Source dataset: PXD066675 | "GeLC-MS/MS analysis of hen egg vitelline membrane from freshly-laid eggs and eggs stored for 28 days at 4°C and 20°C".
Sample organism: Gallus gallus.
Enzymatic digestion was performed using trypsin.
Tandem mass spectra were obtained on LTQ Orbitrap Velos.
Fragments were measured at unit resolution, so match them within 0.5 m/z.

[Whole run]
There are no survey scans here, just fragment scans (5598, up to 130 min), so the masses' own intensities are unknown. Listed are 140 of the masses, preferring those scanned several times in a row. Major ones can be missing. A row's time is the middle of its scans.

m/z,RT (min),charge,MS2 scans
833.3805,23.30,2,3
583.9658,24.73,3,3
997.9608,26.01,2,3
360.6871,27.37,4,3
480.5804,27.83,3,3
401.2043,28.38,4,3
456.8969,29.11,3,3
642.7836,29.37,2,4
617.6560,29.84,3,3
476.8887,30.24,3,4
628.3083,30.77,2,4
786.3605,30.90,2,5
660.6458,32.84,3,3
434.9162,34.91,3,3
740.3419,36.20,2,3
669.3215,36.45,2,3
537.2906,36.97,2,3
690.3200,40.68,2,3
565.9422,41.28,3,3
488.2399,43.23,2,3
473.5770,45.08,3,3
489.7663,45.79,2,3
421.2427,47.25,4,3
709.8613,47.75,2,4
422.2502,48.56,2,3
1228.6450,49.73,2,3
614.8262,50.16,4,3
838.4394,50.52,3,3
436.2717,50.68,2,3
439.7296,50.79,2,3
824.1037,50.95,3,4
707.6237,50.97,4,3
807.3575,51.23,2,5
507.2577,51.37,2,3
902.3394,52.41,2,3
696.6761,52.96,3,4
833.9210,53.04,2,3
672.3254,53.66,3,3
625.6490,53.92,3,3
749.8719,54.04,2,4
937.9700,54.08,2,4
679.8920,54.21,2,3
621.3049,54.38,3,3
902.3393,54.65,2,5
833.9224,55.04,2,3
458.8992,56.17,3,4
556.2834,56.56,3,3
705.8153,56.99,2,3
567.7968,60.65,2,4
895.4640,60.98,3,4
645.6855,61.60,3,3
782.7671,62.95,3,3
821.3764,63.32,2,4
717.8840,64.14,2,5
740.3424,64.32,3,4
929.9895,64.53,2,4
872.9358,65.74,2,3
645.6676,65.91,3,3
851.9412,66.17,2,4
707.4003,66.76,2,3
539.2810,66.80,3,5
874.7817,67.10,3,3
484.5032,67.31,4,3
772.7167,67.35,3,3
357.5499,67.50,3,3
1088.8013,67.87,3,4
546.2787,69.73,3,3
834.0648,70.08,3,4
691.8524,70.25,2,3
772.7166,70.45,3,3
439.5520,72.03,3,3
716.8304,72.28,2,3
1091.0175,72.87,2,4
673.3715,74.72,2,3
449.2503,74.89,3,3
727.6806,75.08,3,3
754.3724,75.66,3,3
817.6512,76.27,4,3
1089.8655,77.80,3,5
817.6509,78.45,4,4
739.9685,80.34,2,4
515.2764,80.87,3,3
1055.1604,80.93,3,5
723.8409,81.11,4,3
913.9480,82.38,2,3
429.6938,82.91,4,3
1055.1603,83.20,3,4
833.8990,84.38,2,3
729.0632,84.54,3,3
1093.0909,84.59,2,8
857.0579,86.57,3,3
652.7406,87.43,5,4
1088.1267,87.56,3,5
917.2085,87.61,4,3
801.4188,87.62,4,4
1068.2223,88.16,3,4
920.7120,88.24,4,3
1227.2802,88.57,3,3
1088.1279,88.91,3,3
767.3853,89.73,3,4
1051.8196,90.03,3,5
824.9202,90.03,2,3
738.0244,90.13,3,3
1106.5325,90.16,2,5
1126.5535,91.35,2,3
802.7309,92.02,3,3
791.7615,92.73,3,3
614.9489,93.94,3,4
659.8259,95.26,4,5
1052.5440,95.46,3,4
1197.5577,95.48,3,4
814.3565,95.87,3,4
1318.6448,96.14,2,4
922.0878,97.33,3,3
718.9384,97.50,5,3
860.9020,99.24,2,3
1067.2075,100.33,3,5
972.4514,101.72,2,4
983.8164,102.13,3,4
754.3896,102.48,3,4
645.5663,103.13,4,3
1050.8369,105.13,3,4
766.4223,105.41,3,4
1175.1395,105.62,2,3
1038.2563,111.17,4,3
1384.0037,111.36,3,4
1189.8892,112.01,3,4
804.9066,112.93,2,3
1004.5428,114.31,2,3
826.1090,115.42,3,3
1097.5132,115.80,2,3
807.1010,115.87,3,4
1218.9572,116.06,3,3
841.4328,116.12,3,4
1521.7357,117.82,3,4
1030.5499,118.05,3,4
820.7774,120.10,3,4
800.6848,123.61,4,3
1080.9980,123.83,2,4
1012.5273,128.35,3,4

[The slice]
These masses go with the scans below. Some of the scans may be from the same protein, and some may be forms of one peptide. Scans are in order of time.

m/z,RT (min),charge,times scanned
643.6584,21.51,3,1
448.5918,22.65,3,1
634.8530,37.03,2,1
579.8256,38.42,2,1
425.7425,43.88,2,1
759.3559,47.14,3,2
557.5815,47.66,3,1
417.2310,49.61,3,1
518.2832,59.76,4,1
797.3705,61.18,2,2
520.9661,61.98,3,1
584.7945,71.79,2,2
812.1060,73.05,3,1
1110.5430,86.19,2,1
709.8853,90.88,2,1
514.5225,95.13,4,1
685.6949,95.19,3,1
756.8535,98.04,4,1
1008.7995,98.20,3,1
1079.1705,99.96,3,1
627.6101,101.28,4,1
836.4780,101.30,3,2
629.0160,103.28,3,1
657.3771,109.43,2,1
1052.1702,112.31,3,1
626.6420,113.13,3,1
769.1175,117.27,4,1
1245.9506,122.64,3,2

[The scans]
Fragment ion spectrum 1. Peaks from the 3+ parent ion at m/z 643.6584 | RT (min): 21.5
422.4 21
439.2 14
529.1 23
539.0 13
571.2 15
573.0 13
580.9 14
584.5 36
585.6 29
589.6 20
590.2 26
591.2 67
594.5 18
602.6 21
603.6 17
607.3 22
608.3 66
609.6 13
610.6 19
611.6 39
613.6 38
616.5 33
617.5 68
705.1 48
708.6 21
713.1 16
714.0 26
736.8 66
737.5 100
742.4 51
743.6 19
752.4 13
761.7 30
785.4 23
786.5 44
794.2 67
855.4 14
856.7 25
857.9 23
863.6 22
Best match: GTGQLGGM[Oxidation]KVELTGSHNAR, 0.90
Peak assignments: y5 at 584.5; y7 at 742.4; y8 at 855.4; y14(2+) at 736.8; y17(3+) at 591.2; b7 at 571.2; b12(2+) at 594.5; b16(2+) at 785.4; b5-H2O at 439.2; y7 M+1 at 743.6

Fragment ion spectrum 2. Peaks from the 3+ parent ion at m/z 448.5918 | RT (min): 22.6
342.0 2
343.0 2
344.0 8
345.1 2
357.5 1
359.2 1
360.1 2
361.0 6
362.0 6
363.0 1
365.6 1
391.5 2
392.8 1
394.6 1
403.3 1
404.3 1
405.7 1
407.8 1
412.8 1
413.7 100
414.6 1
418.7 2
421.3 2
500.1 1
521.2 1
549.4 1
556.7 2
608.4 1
Best match: none found

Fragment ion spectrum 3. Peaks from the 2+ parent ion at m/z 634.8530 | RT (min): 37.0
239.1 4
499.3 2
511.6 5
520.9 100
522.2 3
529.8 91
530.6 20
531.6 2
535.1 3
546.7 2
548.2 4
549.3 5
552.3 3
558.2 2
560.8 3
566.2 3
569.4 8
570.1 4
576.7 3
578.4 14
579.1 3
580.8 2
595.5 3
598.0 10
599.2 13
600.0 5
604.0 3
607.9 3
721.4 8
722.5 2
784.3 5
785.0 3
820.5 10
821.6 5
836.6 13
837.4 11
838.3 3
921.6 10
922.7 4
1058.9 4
Best match: IPHTVTAPTFGK, 0.99
Peak assignments: y5 at 549.3; y7 at 721.4; y8 at 820.5; y9 at 921.6; y10(2+) at 529.8; y11(2+) at 578.4; y10-H2O(2+) at 520.9; y7 M+1 at 722.5; y8 M+1 at 821.6; y9 M+1 at 922.7

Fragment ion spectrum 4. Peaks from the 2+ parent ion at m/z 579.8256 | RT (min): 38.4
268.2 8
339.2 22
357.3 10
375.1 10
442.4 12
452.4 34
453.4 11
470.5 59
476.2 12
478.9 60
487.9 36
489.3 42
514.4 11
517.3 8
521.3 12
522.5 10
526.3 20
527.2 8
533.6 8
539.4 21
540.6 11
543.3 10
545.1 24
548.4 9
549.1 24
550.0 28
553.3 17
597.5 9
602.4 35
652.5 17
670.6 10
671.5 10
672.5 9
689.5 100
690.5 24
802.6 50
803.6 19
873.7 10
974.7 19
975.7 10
Best match: LATALSLNNNK, 0.99
Peak assignments: y4 at 489.3; y5 at 602.4; y6 at 689.5; y7 at 802.6; y8 at 873.7; y9 at 974.7; y9(2+) at 487.9; b4 at 357.3; b5 at 470.5; b7 at 670.6; y6-H2O at 671.5; b4-H2O at 339.2; b5-H2O at 452.4; b6-H2O at 539.4; b7-H2O at 652.5; a5 at 442.4; b5-H2O M+1 at 453.4; y6 M+1 at 690.5; y7 M+1 at 803.6; y9 M+1 at 975.7

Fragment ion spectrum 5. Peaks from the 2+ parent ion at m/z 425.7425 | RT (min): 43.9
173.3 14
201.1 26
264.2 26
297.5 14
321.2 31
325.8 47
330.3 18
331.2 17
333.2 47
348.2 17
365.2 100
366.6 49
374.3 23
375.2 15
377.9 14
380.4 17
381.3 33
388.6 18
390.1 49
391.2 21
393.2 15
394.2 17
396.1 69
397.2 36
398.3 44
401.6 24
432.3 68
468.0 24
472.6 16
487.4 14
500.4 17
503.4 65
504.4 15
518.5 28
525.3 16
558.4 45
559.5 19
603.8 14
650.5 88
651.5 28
Best match: LSFAVASR, 0.70
Peak assignments: y3 at 333.2; y4 at 432.3; y5 at 503.4; y6 at 650.5; y6(2+) at 325.8; b2 at 201.1; b3 at 348.2; b5 at 518.5; b3-H2O at 330.3; b5-H2O at 500.4; a2 at 173.3; y5 M+1 at 504.4; y6 M+1 at 651.5

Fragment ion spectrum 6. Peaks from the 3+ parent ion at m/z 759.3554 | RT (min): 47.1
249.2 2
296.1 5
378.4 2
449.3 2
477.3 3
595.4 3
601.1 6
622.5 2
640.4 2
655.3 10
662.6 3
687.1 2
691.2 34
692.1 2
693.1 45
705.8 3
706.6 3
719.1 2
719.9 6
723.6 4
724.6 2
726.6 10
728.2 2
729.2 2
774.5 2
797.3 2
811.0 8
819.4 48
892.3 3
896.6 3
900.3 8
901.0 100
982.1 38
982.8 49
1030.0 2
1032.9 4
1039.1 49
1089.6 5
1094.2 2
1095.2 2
Best match: VTLYYQQGC[Carbamidomethyl]TSALNC[Carbamidomethyl]GRER, 0.90
Peak assignments: y11(2+) at 662.6; y12(2+) at 691.2; y16(2+) at 982.1; y16(3+) at 655.3; y17(3+) at 693.1; y18(3+) at 726.6; b4 at 477.3; b5 at 640.4; b7 at 896.6; b3-H2O at 296.1; y15(2+) or b16-H2O(2+) at 900.3

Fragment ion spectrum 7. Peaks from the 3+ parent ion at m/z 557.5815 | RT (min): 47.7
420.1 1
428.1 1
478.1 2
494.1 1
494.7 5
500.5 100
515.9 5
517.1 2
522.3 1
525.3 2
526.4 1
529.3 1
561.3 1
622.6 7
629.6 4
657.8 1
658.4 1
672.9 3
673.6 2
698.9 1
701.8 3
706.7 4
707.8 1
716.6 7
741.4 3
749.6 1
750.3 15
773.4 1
Best match: no confident match

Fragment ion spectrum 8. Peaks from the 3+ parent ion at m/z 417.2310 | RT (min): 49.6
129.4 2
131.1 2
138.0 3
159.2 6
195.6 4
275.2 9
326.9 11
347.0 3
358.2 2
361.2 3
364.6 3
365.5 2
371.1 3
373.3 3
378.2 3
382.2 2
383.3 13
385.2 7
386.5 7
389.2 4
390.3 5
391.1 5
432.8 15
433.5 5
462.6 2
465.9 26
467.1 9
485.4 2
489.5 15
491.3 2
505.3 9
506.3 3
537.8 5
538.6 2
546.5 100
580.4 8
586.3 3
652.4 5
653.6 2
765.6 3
Best match: unassigned

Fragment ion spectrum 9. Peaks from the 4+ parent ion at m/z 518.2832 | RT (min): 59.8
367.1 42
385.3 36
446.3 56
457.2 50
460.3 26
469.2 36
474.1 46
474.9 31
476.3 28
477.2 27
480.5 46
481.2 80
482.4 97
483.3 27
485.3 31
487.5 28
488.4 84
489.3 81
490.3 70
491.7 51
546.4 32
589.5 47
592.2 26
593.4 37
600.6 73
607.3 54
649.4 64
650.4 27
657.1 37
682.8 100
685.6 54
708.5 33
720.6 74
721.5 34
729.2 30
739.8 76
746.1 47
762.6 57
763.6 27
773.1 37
Best match: SKPTISSGLKVTYDFTTPK, 0.90
Peak assignments: y4 at 446.3; y5 at 593.4; y6 at 708.5; y11(2+) at 657.1; y12(2+) at 685.6; y13(2+) at 729.2; b12(2+) or y10(2+) at 600.6

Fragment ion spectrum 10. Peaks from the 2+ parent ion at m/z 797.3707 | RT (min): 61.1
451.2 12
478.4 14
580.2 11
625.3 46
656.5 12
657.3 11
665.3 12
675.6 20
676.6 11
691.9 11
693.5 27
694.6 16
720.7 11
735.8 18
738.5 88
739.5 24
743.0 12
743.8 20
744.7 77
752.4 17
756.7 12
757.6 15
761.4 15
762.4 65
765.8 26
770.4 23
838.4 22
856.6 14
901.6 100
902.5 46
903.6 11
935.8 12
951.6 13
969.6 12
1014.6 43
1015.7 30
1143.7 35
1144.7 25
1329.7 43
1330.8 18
Best match: YTGEELYLM[Oxidation]TTEK, 0.99
Peak assignments: y4 at 478.4; y5 at 625.3; y6 at 738.5; y7 at 901.6; y8 at 1014.6; y9 at 1143.7; y11 at 1329.7; b4 at 451.2; b5 at 580.2; b6 at 693.5; b7 at 856.6; b8 at 969.6; y11-H2O(2+) at 656.5; b7-H2O at 838.4; b8-H2O at 951.6; b6 M+1 at 694.6; y6 M+1 at 739.5; y7 M+1 at 902.5; y8 M+1 at 1015.7; y9 M+1 at 1144.7; y11 M+1 at 1330.8

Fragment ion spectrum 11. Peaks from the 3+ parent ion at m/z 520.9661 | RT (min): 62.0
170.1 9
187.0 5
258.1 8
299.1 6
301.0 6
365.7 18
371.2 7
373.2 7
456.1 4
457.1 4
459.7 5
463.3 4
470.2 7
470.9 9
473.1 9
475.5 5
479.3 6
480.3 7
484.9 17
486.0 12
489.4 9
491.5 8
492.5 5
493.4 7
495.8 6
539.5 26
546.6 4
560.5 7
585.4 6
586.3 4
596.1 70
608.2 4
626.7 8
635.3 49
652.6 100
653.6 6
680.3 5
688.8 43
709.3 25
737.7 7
Best match: SGLLISSEKEGLSLK, 0.99
Peak assignments: y9(2+) at 495.8; y10(2+) at 539.5; y11(2+) at 596.1; y12(2+) at 652.6; y13(2+) at 709.3; y13(3+) at 473.1; y14(2+) at 737.7; b3 at 258.1; b4 at 371.2

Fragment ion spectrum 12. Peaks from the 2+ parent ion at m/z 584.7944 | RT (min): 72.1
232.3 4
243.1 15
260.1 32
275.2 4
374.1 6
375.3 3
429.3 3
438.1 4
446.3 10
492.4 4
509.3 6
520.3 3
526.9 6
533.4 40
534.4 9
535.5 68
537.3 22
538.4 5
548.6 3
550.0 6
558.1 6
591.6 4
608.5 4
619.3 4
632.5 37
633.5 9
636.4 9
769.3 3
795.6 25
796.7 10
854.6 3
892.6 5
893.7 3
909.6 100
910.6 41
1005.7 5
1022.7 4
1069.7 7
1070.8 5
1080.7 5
Best match: VC[Carbamidomethyl]NYVSWIK, 0.99
Peak assignments: y3 at 446.3; y4 at 533.4; y5 at 632.5; y6 at 795.6; y7 at 909.6; y8 at 1069.7; y8(2+) at 535.5; b2 at 260.1; b3 at 374.1; b4 at 537.3; b5 at 636.4; y3-NH3 at 429.3; b4-NH3 at 520.3; b5-NH3 at 619.3; b8-NH3 at 1005.7; a2 at 232.3; a4 at 509.3; a5 at 608.5; y4 M+1 at 534.4; b4 M+1 at 538.4; y5 M+1 at 633.5; y6 M+1 at 796.7; y7 M+1 at 910.6; y8 M+1 at 1070.8

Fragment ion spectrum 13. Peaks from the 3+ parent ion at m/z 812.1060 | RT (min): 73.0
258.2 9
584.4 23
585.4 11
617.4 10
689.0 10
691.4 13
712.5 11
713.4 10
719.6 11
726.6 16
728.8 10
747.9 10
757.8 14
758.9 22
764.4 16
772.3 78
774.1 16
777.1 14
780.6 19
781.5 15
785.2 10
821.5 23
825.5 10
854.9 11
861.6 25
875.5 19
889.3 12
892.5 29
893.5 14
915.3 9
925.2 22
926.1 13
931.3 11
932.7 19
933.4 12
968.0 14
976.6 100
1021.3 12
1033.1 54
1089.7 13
Against scan 11, this peptide measures about 873.42 Da heavier. The peaks in common include that scan's b3. Moved by the same mass, divided by the ion's charge: scan 11's y9(2+) to 932.7 (y17(2+) here), y13(3+) to 764.4 (y21(3+) here).
Best match: SGLLISSEKEGLSLKAPEYGVEK, 0.90
Peak assignments: y7 at 821.5; y8 at 892.5; y16(2+) at 889.3; y17(2+) at 932.7; y19(3+) at 689.0; y20(3+) at 726.6; y21(3+) at 764.4; b3 at 258.2; b15(2+) at 772.3; y8 M+1 at 893.5

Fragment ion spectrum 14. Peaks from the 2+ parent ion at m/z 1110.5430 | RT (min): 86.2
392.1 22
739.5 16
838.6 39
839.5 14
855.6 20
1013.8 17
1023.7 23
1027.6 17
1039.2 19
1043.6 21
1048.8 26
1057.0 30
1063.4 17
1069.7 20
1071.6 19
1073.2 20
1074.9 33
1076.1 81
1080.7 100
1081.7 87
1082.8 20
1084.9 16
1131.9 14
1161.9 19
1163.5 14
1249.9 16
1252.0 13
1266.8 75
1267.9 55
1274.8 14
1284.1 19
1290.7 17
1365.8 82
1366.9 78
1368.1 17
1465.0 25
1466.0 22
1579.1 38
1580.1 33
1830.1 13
Best match: LGEDNINVVE[Carbamidomethyl]GNEQFISASK, 0.40
Peak assignments: y9 at 1023.7; y10 at 1080.7; y11 at 1266.8; y12 at 1365.8; y13 at 1465.0; y14 at 1579.1; b8 at 855.6; b7-NH3 at 739.5; b8-NH3 at 838.6; b8-NH3 M+1 at 839.5; y10 M+1 at 1081.7; y11 M+1 at 1267.9; y12 M+1 at 1366.9; y13 M+1 at 1466.0; y14 M+1 at 1580.1

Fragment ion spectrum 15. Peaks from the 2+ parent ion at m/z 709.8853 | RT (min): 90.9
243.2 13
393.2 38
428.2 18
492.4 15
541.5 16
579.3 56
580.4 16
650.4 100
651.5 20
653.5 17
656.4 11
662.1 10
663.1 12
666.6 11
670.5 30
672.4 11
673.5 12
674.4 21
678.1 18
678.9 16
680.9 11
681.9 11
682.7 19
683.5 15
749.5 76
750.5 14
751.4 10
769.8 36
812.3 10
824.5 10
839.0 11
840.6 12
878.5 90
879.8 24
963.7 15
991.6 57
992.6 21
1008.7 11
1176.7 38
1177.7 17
Best match: IEGQLEVASVFAR, 0.99
Peak assignments: y3 at 393.2; y4 at 492.4; y5 at 579.3; y6 at 650.4; y7 at 749.5; y8 at 878.5; y9 at 991.6; y11 at 1176.7; b2 at 243.2; b4 at 428.2; b5 at 541.5; b6 at 670.5; b8 at 840.6; b10-H2O at 1008.7; y12(2+) or b6-NH3 at 653.5; y5 M+1 at 580.4; y6 M+1 at 651.5; y7 M+1 at 750.5; y9 M+1 at 992.6; y11 M+1 at 1177.7

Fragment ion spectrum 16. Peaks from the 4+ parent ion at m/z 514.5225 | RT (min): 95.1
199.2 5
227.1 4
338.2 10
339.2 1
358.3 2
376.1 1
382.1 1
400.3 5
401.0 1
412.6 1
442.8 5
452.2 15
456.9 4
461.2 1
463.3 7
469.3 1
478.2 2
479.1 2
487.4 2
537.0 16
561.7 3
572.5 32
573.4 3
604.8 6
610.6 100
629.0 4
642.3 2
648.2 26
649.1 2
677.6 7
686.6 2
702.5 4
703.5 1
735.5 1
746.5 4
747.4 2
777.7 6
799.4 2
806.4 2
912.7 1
Best match: ILFKAEPLAFTFSHDYR, 0.99
Peak assignments: y2 at 338.2; y7(2+) at 463.3; y8(2+) at 537.0; y9(2+) at 572.5; y10(2+) at 629.0; y11(2+) at 677.6; y11(3+) at 452.2; y13(2+) at 777.7; y15(3+) at 610.6; y16(3+) at 648.2; b2 at 227.1; b6 at 702.5; b7(2+) at 400.3; b8(2+) at 456.9; a2 at 199.2; b6 M+1 at 703.5

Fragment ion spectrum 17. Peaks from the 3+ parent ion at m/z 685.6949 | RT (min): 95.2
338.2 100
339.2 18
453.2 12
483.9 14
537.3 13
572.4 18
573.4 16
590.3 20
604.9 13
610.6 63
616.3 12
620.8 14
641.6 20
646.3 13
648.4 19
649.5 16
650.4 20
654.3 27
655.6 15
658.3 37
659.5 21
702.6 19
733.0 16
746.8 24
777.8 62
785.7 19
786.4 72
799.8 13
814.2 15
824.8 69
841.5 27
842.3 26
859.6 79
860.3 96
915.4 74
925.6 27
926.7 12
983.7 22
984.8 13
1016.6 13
Same neutral mass as scan 16, in a different charge state and at about the same time. Shared peaks include that scan's b6, y2, y13(2+), y15(3+) and y16(3+).
Best match: ILFKAEPLAFTFSHDYR, 0.99
Peak assignments: y2 at 338.2; y3 at 453.2; y4 at 590.3; y7 at 925.6; y13(2+) at 777.8; y14(2+) at 841.5; y15(2+) at 915.4; y15(3+) at 610.6; y16(3+) at 648.4; b6 at 702.6; b9 at 983.7; b15(2+) at 859.6; y9(2+) or y4-H2O at 572.4; y7 M+1 at 926.7; b9 M+1 at 984.8

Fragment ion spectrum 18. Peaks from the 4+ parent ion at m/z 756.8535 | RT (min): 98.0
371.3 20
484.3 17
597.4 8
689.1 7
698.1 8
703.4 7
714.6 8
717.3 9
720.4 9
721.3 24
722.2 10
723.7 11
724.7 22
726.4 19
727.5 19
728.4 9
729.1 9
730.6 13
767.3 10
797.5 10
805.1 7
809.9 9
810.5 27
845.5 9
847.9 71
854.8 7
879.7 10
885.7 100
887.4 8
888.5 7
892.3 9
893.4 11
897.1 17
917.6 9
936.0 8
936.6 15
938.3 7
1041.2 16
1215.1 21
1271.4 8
Best match: ASAWGSHNC[Carbamidomethyl]GHGEDAGVVC[Carbamidomethyl]AGFAELLPVR, 0.90
Peak assignments: y3 at 371.3; y4 at 484.3; y5 at 597.4; y6 at 726.4; y7 at 797.5; b18(2+) at 897.1; b21(2+) at 1041.2; b23(3+) at 767.3; b25(2+) at 1271.4; b26(3+) at 885.7; b14-H2O(2+) at 724.7

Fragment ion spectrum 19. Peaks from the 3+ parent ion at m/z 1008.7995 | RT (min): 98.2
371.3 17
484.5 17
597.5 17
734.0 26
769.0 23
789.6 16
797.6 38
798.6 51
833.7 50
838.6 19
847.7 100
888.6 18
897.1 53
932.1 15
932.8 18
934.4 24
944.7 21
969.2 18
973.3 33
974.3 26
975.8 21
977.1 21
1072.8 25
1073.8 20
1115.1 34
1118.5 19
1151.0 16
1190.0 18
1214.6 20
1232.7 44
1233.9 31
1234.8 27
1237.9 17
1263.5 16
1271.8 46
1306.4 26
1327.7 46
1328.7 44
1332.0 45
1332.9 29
The same neutral mass as scan 18, in a different charge state and at about the same time. The peaks in common include that scan's b18(2+), y3, y4, y5 and y7.
Best match: ASAWGSHNC[Carbamidomethyl]GHGEDAGVVC[Carbamidomethyl]AGFAELLPVR, 0.90
Peak assignments: y3 at 371.3; y4 at 484.5; y5 at 597.5; y7 at 797.6; y8 at 944.7; y10 at 1072.8; y11 at 1232.7; y12 at 1332.0; y26(3+) at 932.8; b14(2+) at 734.0; b17(2+) at 847.7; b18(2+) at 897.1; b19(2+) at 977.1; b24(2+) at 1214.6; b26(2+) at 1327.7; b17-H2O(2+) at 838.6; y10 M+1 at 1073.8; y11 M+1 at 1233.9; y12 M+1 at 1332.9

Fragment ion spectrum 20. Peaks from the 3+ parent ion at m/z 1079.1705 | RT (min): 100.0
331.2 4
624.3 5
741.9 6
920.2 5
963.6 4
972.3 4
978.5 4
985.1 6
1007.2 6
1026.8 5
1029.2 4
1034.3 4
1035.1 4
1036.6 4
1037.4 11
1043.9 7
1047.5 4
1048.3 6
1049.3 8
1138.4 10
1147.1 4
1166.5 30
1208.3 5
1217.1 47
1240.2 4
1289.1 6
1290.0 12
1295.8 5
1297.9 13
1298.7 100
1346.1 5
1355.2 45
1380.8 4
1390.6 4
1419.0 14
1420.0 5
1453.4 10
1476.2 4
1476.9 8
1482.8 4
Best match: GNIDGAIYTGNSFSGALDHEANTYLHAN[Deamidated]GVR, 0.75; or GNIDGAIYTGNSFSGALDHEAN[Deamidated]TYLHANGVR, 0.05
Peak assignments (first sequence): y3 at 331.2; y13 at 1482.8; y13(2+) at 741.9; y17(2+) at 920.2; y18(2+) at 963.6; y22(2+) at 1166.5; y23(2+) at 1217.1; y24(2+) at 1297.9; y27(2+) at 1419.0; y28(2+) at 1476.2; b28(2+) at 1453.4; y24-H2O(2+) at 1289.1; y24-NH3(2+) at 1290.0; b7-NH3 at 624.3

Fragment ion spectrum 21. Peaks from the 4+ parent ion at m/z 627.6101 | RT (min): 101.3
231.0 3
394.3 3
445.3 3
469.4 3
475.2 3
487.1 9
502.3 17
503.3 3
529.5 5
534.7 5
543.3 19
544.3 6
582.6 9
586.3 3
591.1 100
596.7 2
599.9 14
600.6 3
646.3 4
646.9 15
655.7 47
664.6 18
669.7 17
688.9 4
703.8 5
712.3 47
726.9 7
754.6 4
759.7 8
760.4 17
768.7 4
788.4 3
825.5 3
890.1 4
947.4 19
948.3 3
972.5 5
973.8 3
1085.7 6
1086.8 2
Best match: TEVSNKAELLLEPLKLNLGGNVR, 0.99
Peak assignments: y4 at 445.3; y5 at 502.3; y11(2+) at 591.1; y12(2+) at 655.7; y13(2+) at 712.3; y13(3+) at 475.2; y14(2+) at 768.7; y20(3+) at 726.9; b2 at 231.0; b9 at 972.5; b9(2+) at 487.1; b10 at 1085.7; b10(2+) at 543.3; b11(2+) at 599.9; b12(2+) at 664.6; b17(2+) at 947.4; b18(3+) at 669.7; y11-NH3(2+) at 582.6; y14-H2O(2+) or y21(3+) at 759.7; y5 M+1 at 503.3; b10 M+1 at 1086.8

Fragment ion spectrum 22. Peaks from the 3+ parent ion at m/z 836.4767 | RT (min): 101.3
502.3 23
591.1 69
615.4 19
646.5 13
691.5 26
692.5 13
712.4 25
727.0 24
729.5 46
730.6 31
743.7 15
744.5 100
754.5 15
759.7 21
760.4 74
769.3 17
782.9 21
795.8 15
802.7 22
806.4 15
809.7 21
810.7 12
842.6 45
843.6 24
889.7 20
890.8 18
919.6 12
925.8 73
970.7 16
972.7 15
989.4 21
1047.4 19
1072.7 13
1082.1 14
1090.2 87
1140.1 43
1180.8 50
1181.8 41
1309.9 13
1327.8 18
Same neutral mass as scan 21, at another charge and at about the same time. Recurring here: scan 21's b9, y5, y11(2+) and y20(3+).
Best match: TEVSNKAELLLEPLKLNLGGNVR, 0.99
Peak assignments: y5 at 502.3; y6 at 615.4; y7 at 729.5; y8 at 842.6; y9 at 970.7; y11 at 1180.8; y11(2+) at 591.1; y12 at 1309.9; y16(2+) at 889.7; y18(2+) at 989.4; y20(3+) at 727.0; b9 at 972.7; b12 at 1327.8; y12-H2O(2+) at 646.5; y14-H2O(2+) at 759.7; y8 M+1 at 843.6; y11 M+1 at 1181.8

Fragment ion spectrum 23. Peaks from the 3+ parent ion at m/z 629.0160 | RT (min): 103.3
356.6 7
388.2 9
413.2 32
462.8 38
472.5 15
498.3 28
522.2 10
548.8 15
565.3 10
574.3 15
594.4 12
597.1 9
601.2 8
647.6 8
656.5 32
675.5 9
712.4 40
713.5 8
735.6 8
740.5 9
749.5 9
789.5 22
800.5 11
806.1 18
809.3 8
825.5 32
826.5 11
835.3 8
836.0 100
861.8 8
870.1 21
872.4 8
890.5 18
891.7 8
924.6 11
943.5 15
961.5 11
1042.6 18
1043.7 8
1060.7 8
Best match: HIVSQFIVATNTWLQK, 0.99
Peak assignments: y3 at 388.2; y4 at 574.3; y5 at 675.5; y6 at 789.5; y7 at 890.5; y8 at 961.5; y9 at 1060.7; b5 at 565.3; b6 at 712.4; b6(2+) at 356.6; b7 at 825.5; b7(2+) at 413.2; b8 at 924.6; b8(2+) at 462.8; b9(2+) at 498.3; b10(2+) at 548.8; b12(2+) at 656.5; b13(2+) at 749.5; b14(2+) at 806.1; b15(2+) at 870.1; y7-H2O at 872.4; y8-H2O at 943.5; y8-H2O(2+) at 472.5; y9-H2O at 1042.6; b12-H2O(2+) at 647.6; b13-H2O(2+) at 740.5; b6 M+1 at 713.5; b7 M+1 at 826.5; y7 M+1 at 891.7; y9-H2O M+1 at 1043.7

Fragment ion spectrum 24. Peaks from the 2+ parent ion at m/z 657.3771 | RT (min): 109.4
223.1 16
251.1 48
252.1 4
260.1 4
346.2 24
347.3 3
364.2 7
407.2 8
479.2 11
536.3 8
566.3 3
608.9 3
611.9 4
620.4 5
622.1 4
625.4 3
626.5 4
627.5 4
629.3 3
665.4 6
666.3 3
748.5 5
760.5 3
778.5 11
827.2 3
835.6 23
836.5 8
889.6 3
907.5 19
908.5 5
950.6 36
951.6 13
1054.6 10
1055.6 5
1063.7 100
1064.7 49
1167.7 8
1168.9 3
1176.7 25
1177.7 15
Best match: HLIDSVIEFLK, 0.99
Peak assignments: y2 at 260.1; y3 at 407.2; y4 at 536.3; y6 at 748.5; y7 at 835.6; y8 at 950.6; y9 at 1063.7; y10 at 1176.7; b2 at 251.1; b3 at 364.2; b4 at 479.2; b5 at 566.3; b6 at 665.4; b7 at 778.5; b8 at 907.5; b9 at 1054.6; b10 at 1167.7; b3-H2O at 346.2; b7-H2O at 760.5; b8-H2O at 889.6; a2 at 223.1; b6 M+1 at 666.3; y7 M+1 at 836.5; b8 M+1 at 908.5; y8 M+1 at 951.6; b9 M+1 at 1055.6; y9 M+1 at 1064.7; y10 M+1 at 1177.7

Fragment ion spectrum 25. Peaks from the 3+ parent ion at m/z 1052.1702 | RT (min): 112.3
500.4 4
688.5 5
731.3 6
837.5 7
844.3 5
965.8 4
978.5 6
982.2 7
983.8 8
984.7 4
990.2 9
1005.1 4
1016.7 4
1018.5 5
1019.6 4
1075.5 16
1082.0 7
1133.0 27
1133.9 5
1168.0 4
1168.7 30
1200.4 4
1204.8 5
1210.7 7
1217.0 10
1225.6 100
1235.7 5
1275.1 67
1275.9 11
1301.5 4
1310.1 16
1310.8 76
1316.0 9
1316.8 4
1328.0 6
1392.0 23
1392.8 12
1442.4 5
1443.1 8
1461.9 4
Best match: IGTTYAVNADSVFELLSYNMKGSGEASSSR, 0.90
Peak assignments: y9 at 837.5; y12 at 1210.7; y18(2+) at 982.2; y21(2+) at 1133.0; y22(2+) at 1168.0; y24(2+) at 1275.1; y25(2+) at 1310.1; y26(2+) at 1392.0; y27(2+) at 1442.4; a10 at 978.5; b25-H2O(2+) or b25-NH3(2+) at 1316.0

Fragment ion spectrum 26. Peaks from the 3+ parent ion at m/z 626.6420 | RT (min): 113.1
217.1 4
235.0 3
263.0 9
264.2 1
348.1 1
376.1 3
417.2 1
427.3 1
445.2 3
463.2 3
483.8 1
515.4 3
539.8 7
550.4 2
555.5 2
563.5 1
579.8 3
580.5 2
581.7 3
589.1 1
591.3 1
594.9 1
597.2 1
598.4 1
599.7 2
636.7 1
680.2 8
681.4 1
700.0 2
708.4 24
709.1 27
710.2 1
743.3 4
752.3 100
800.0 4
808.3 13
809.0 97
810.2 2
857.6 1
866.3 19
Best match: FDISGSLEGYMDFLKR, 0.99
Peak assignments: y8(2+) at 515.4; y9(2+) at 579.8; y12(2+) at 708.4; y13(2+) at 752.3; y14(2+) at 808.3; y15(2+) at 866.3; b2 at 263.0; b3 at 376.1; b4 at 463.2; a2 at 235.0

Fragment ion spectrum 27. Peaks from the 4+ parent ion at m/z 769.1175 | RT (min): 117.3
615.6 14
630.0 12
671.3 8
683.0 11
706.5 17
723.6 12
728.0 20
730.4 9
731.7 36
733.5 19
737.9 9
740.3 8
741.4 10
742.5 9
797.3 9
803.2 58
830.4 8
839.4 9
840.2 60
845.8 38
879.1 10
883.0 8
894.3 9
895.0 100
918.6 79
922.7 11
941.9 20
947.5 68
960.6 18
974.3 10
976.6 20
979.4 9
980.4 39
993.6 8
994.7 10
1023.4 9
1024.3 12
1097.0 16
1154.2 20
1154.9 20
Best match: M[Oxidation]SSAFQVDFSDYSKTLEKYANELLDR, 0.99
Peak assignments: y7 at 830.4; y8 at 993.6; y14(2+) at 840.2; y16(2+) at 979.4; y17(2+) at 1023.4; y18(3+) at 731.7; y19(2+) at 1154.2; y20(3+) at 803.2; y21(3+) at 845.8; y23(3+) at 918.6; y24(3+) at 947.5; b13(2+) or y6-H2O at 741.4

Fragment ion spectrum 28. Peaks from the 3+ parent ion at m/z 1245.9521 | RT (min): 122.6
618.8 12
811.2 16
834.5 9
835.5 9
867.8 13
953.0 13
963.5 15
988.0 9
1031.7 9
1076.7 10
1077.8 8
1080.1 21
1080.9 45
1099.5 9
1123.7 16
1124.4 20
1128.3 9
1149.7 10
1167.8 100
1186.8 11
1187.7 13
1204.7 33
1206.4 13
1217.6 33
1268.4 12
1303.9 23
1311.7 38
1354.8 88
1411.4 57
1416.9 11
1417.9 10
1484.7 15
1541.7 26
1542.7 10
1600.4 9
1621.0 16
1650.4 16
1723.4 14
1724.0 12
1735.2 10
Best match: YQM[Oxidation]TDNM[Oxidation]ISSTVSSPSAGILGFLVQIETDTLKEK, 0.90
Peak assignments: y7 at 834.5; y8 at 963.5; y9 at 1076.7; y10 at 1204.7; y11 at 1303.9; y12 at 1416.9; y14 at 1621.0; y14(2+) at 811.2; y15(2+) at 867.8; y17(2+) at 953.0; y18(2+) at 988.0; y19(2+) at 1031.7; y20(2+) at 1080.1; y21(2+) at 1123.7; y28(2+) at 1484.7; y29(2+) at 1541.7; y10-H2O at 1186.8; y10-NH3 at 1187.7; b9-NH3 at 1099.5; y9 M+1 at 1077.8; y12 M+1 at 1417.9

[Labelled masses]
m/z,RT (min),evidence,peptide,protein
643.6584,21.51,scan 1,GTGQLGGM[Oxidation]KVELTGSHNAR,APOB
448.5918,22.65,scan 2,unlabelled,-
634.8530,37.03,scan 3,IPHTVTAPTFGK,APOB
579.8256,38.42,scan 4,LATALSLNNNK,APOB
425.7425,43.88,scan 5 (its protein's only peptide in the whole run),LSFAVASR (uncertain),"PDIA3, if the peptide is right (rests on one peptide)"
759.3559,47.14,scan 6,VTLYYQQGC[Carbamidomethyl]TSALNC[Carbamidomethyl]GRER,HEP21
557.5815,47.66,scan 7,unlabelled,-
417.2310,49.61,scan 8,unlabelled,-
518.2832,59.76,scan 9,SKPTISSGLKVTYDFTTPK,APOB
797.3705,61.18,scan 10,YTGEELYLM[Oxidation]TTEK,APOB
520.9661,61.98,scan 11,SGLLISSEKEGLSLK,VTG3
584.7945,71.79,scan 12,VC[Carbamidomethyl]NYVSWIK,"PRSS1 of Bos taurus, a contaminant"
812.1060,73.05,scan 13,SGLLISSEKEGLSLKAPEYGVEK,VTG3
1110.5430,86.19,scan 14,LGEDNINVVE[Carbamidomethyl]GNEQFISASK (only a guess),"PRSS1 of Bos taurus, a contaminant, if the peptide is right"
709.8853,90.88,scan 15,IEGQLEVASVFAR,APOB
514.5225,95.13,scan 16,ILFKAEPLAFTFSHDYR,APOB
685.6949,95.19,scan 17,ILFKAEPLAFTFSHDYR,APOB
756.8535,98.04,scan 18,ASAWGSHNC[Carbamidomethyl]GHGEDAGVVC[Carbamidomethyl]AGFAELLPVR,CD163L
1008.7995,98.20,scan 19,ASAWGSHNC[Carbamidomethyl]GHGEDAGVVC[Carbamidomethyl]AGFAELLPVR,CD163L
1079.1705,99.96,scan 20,GNIDGAIYTGNSFSGALDHEANTYLHAN[Deamidated]GVR (uncertain),"APOB, if the peptide is right"
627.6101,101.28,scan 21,TEVSNKAELLLEPLKLNLGGNVR,APOB
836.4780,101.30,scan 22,TEVSNKAELLLEPLKLNLGGNVR,APOB
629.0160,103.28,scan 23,HIVSQFIVATNTWLQK,APOB
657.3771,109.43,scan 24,HLIDSVIEFLK,APOB
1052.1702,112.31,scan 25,IGTTYAVNADSVFELLSYNMKGSGEASSSR,APOB
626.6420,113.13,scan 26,FDISGSLEGYMDFLKR,APOB
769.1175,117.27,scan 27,M[Oxidation]SSAFQVDFSDYSKTLEKYANELLDR,APOB
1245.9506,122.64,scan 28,YQM[Oxidation]TDNM[Oxidation]ISSTVSSPSAGILGFLVQIETDTLKEK,APOB

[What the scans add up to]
- Scans 1, 3, 4, 9, 10, 15, 16, 17, 21, 22, 23, 24, 25, 26, 27 and 28: 14 peptides of Apolipoprotein B (APOB, A0A8V0XV56). These scans cover residues 1181-1206, 1217-1232, 1378-1407, 1478-1490, 1798-1820, 1923-1939, 2737-2748, 2997-3015, 3387-3397, 3443-3461, 3653-3668, 3986-4019, 4183-4193 and 4206-4218 of its 4631 residues. Scan 20 may belong here too.
- Scans 11 and 13: 2 peptides of Vitellogenin 3 (VTG3, A0A8V0ZF17). These scans cover residues 1513-1535 of its 1690 residues.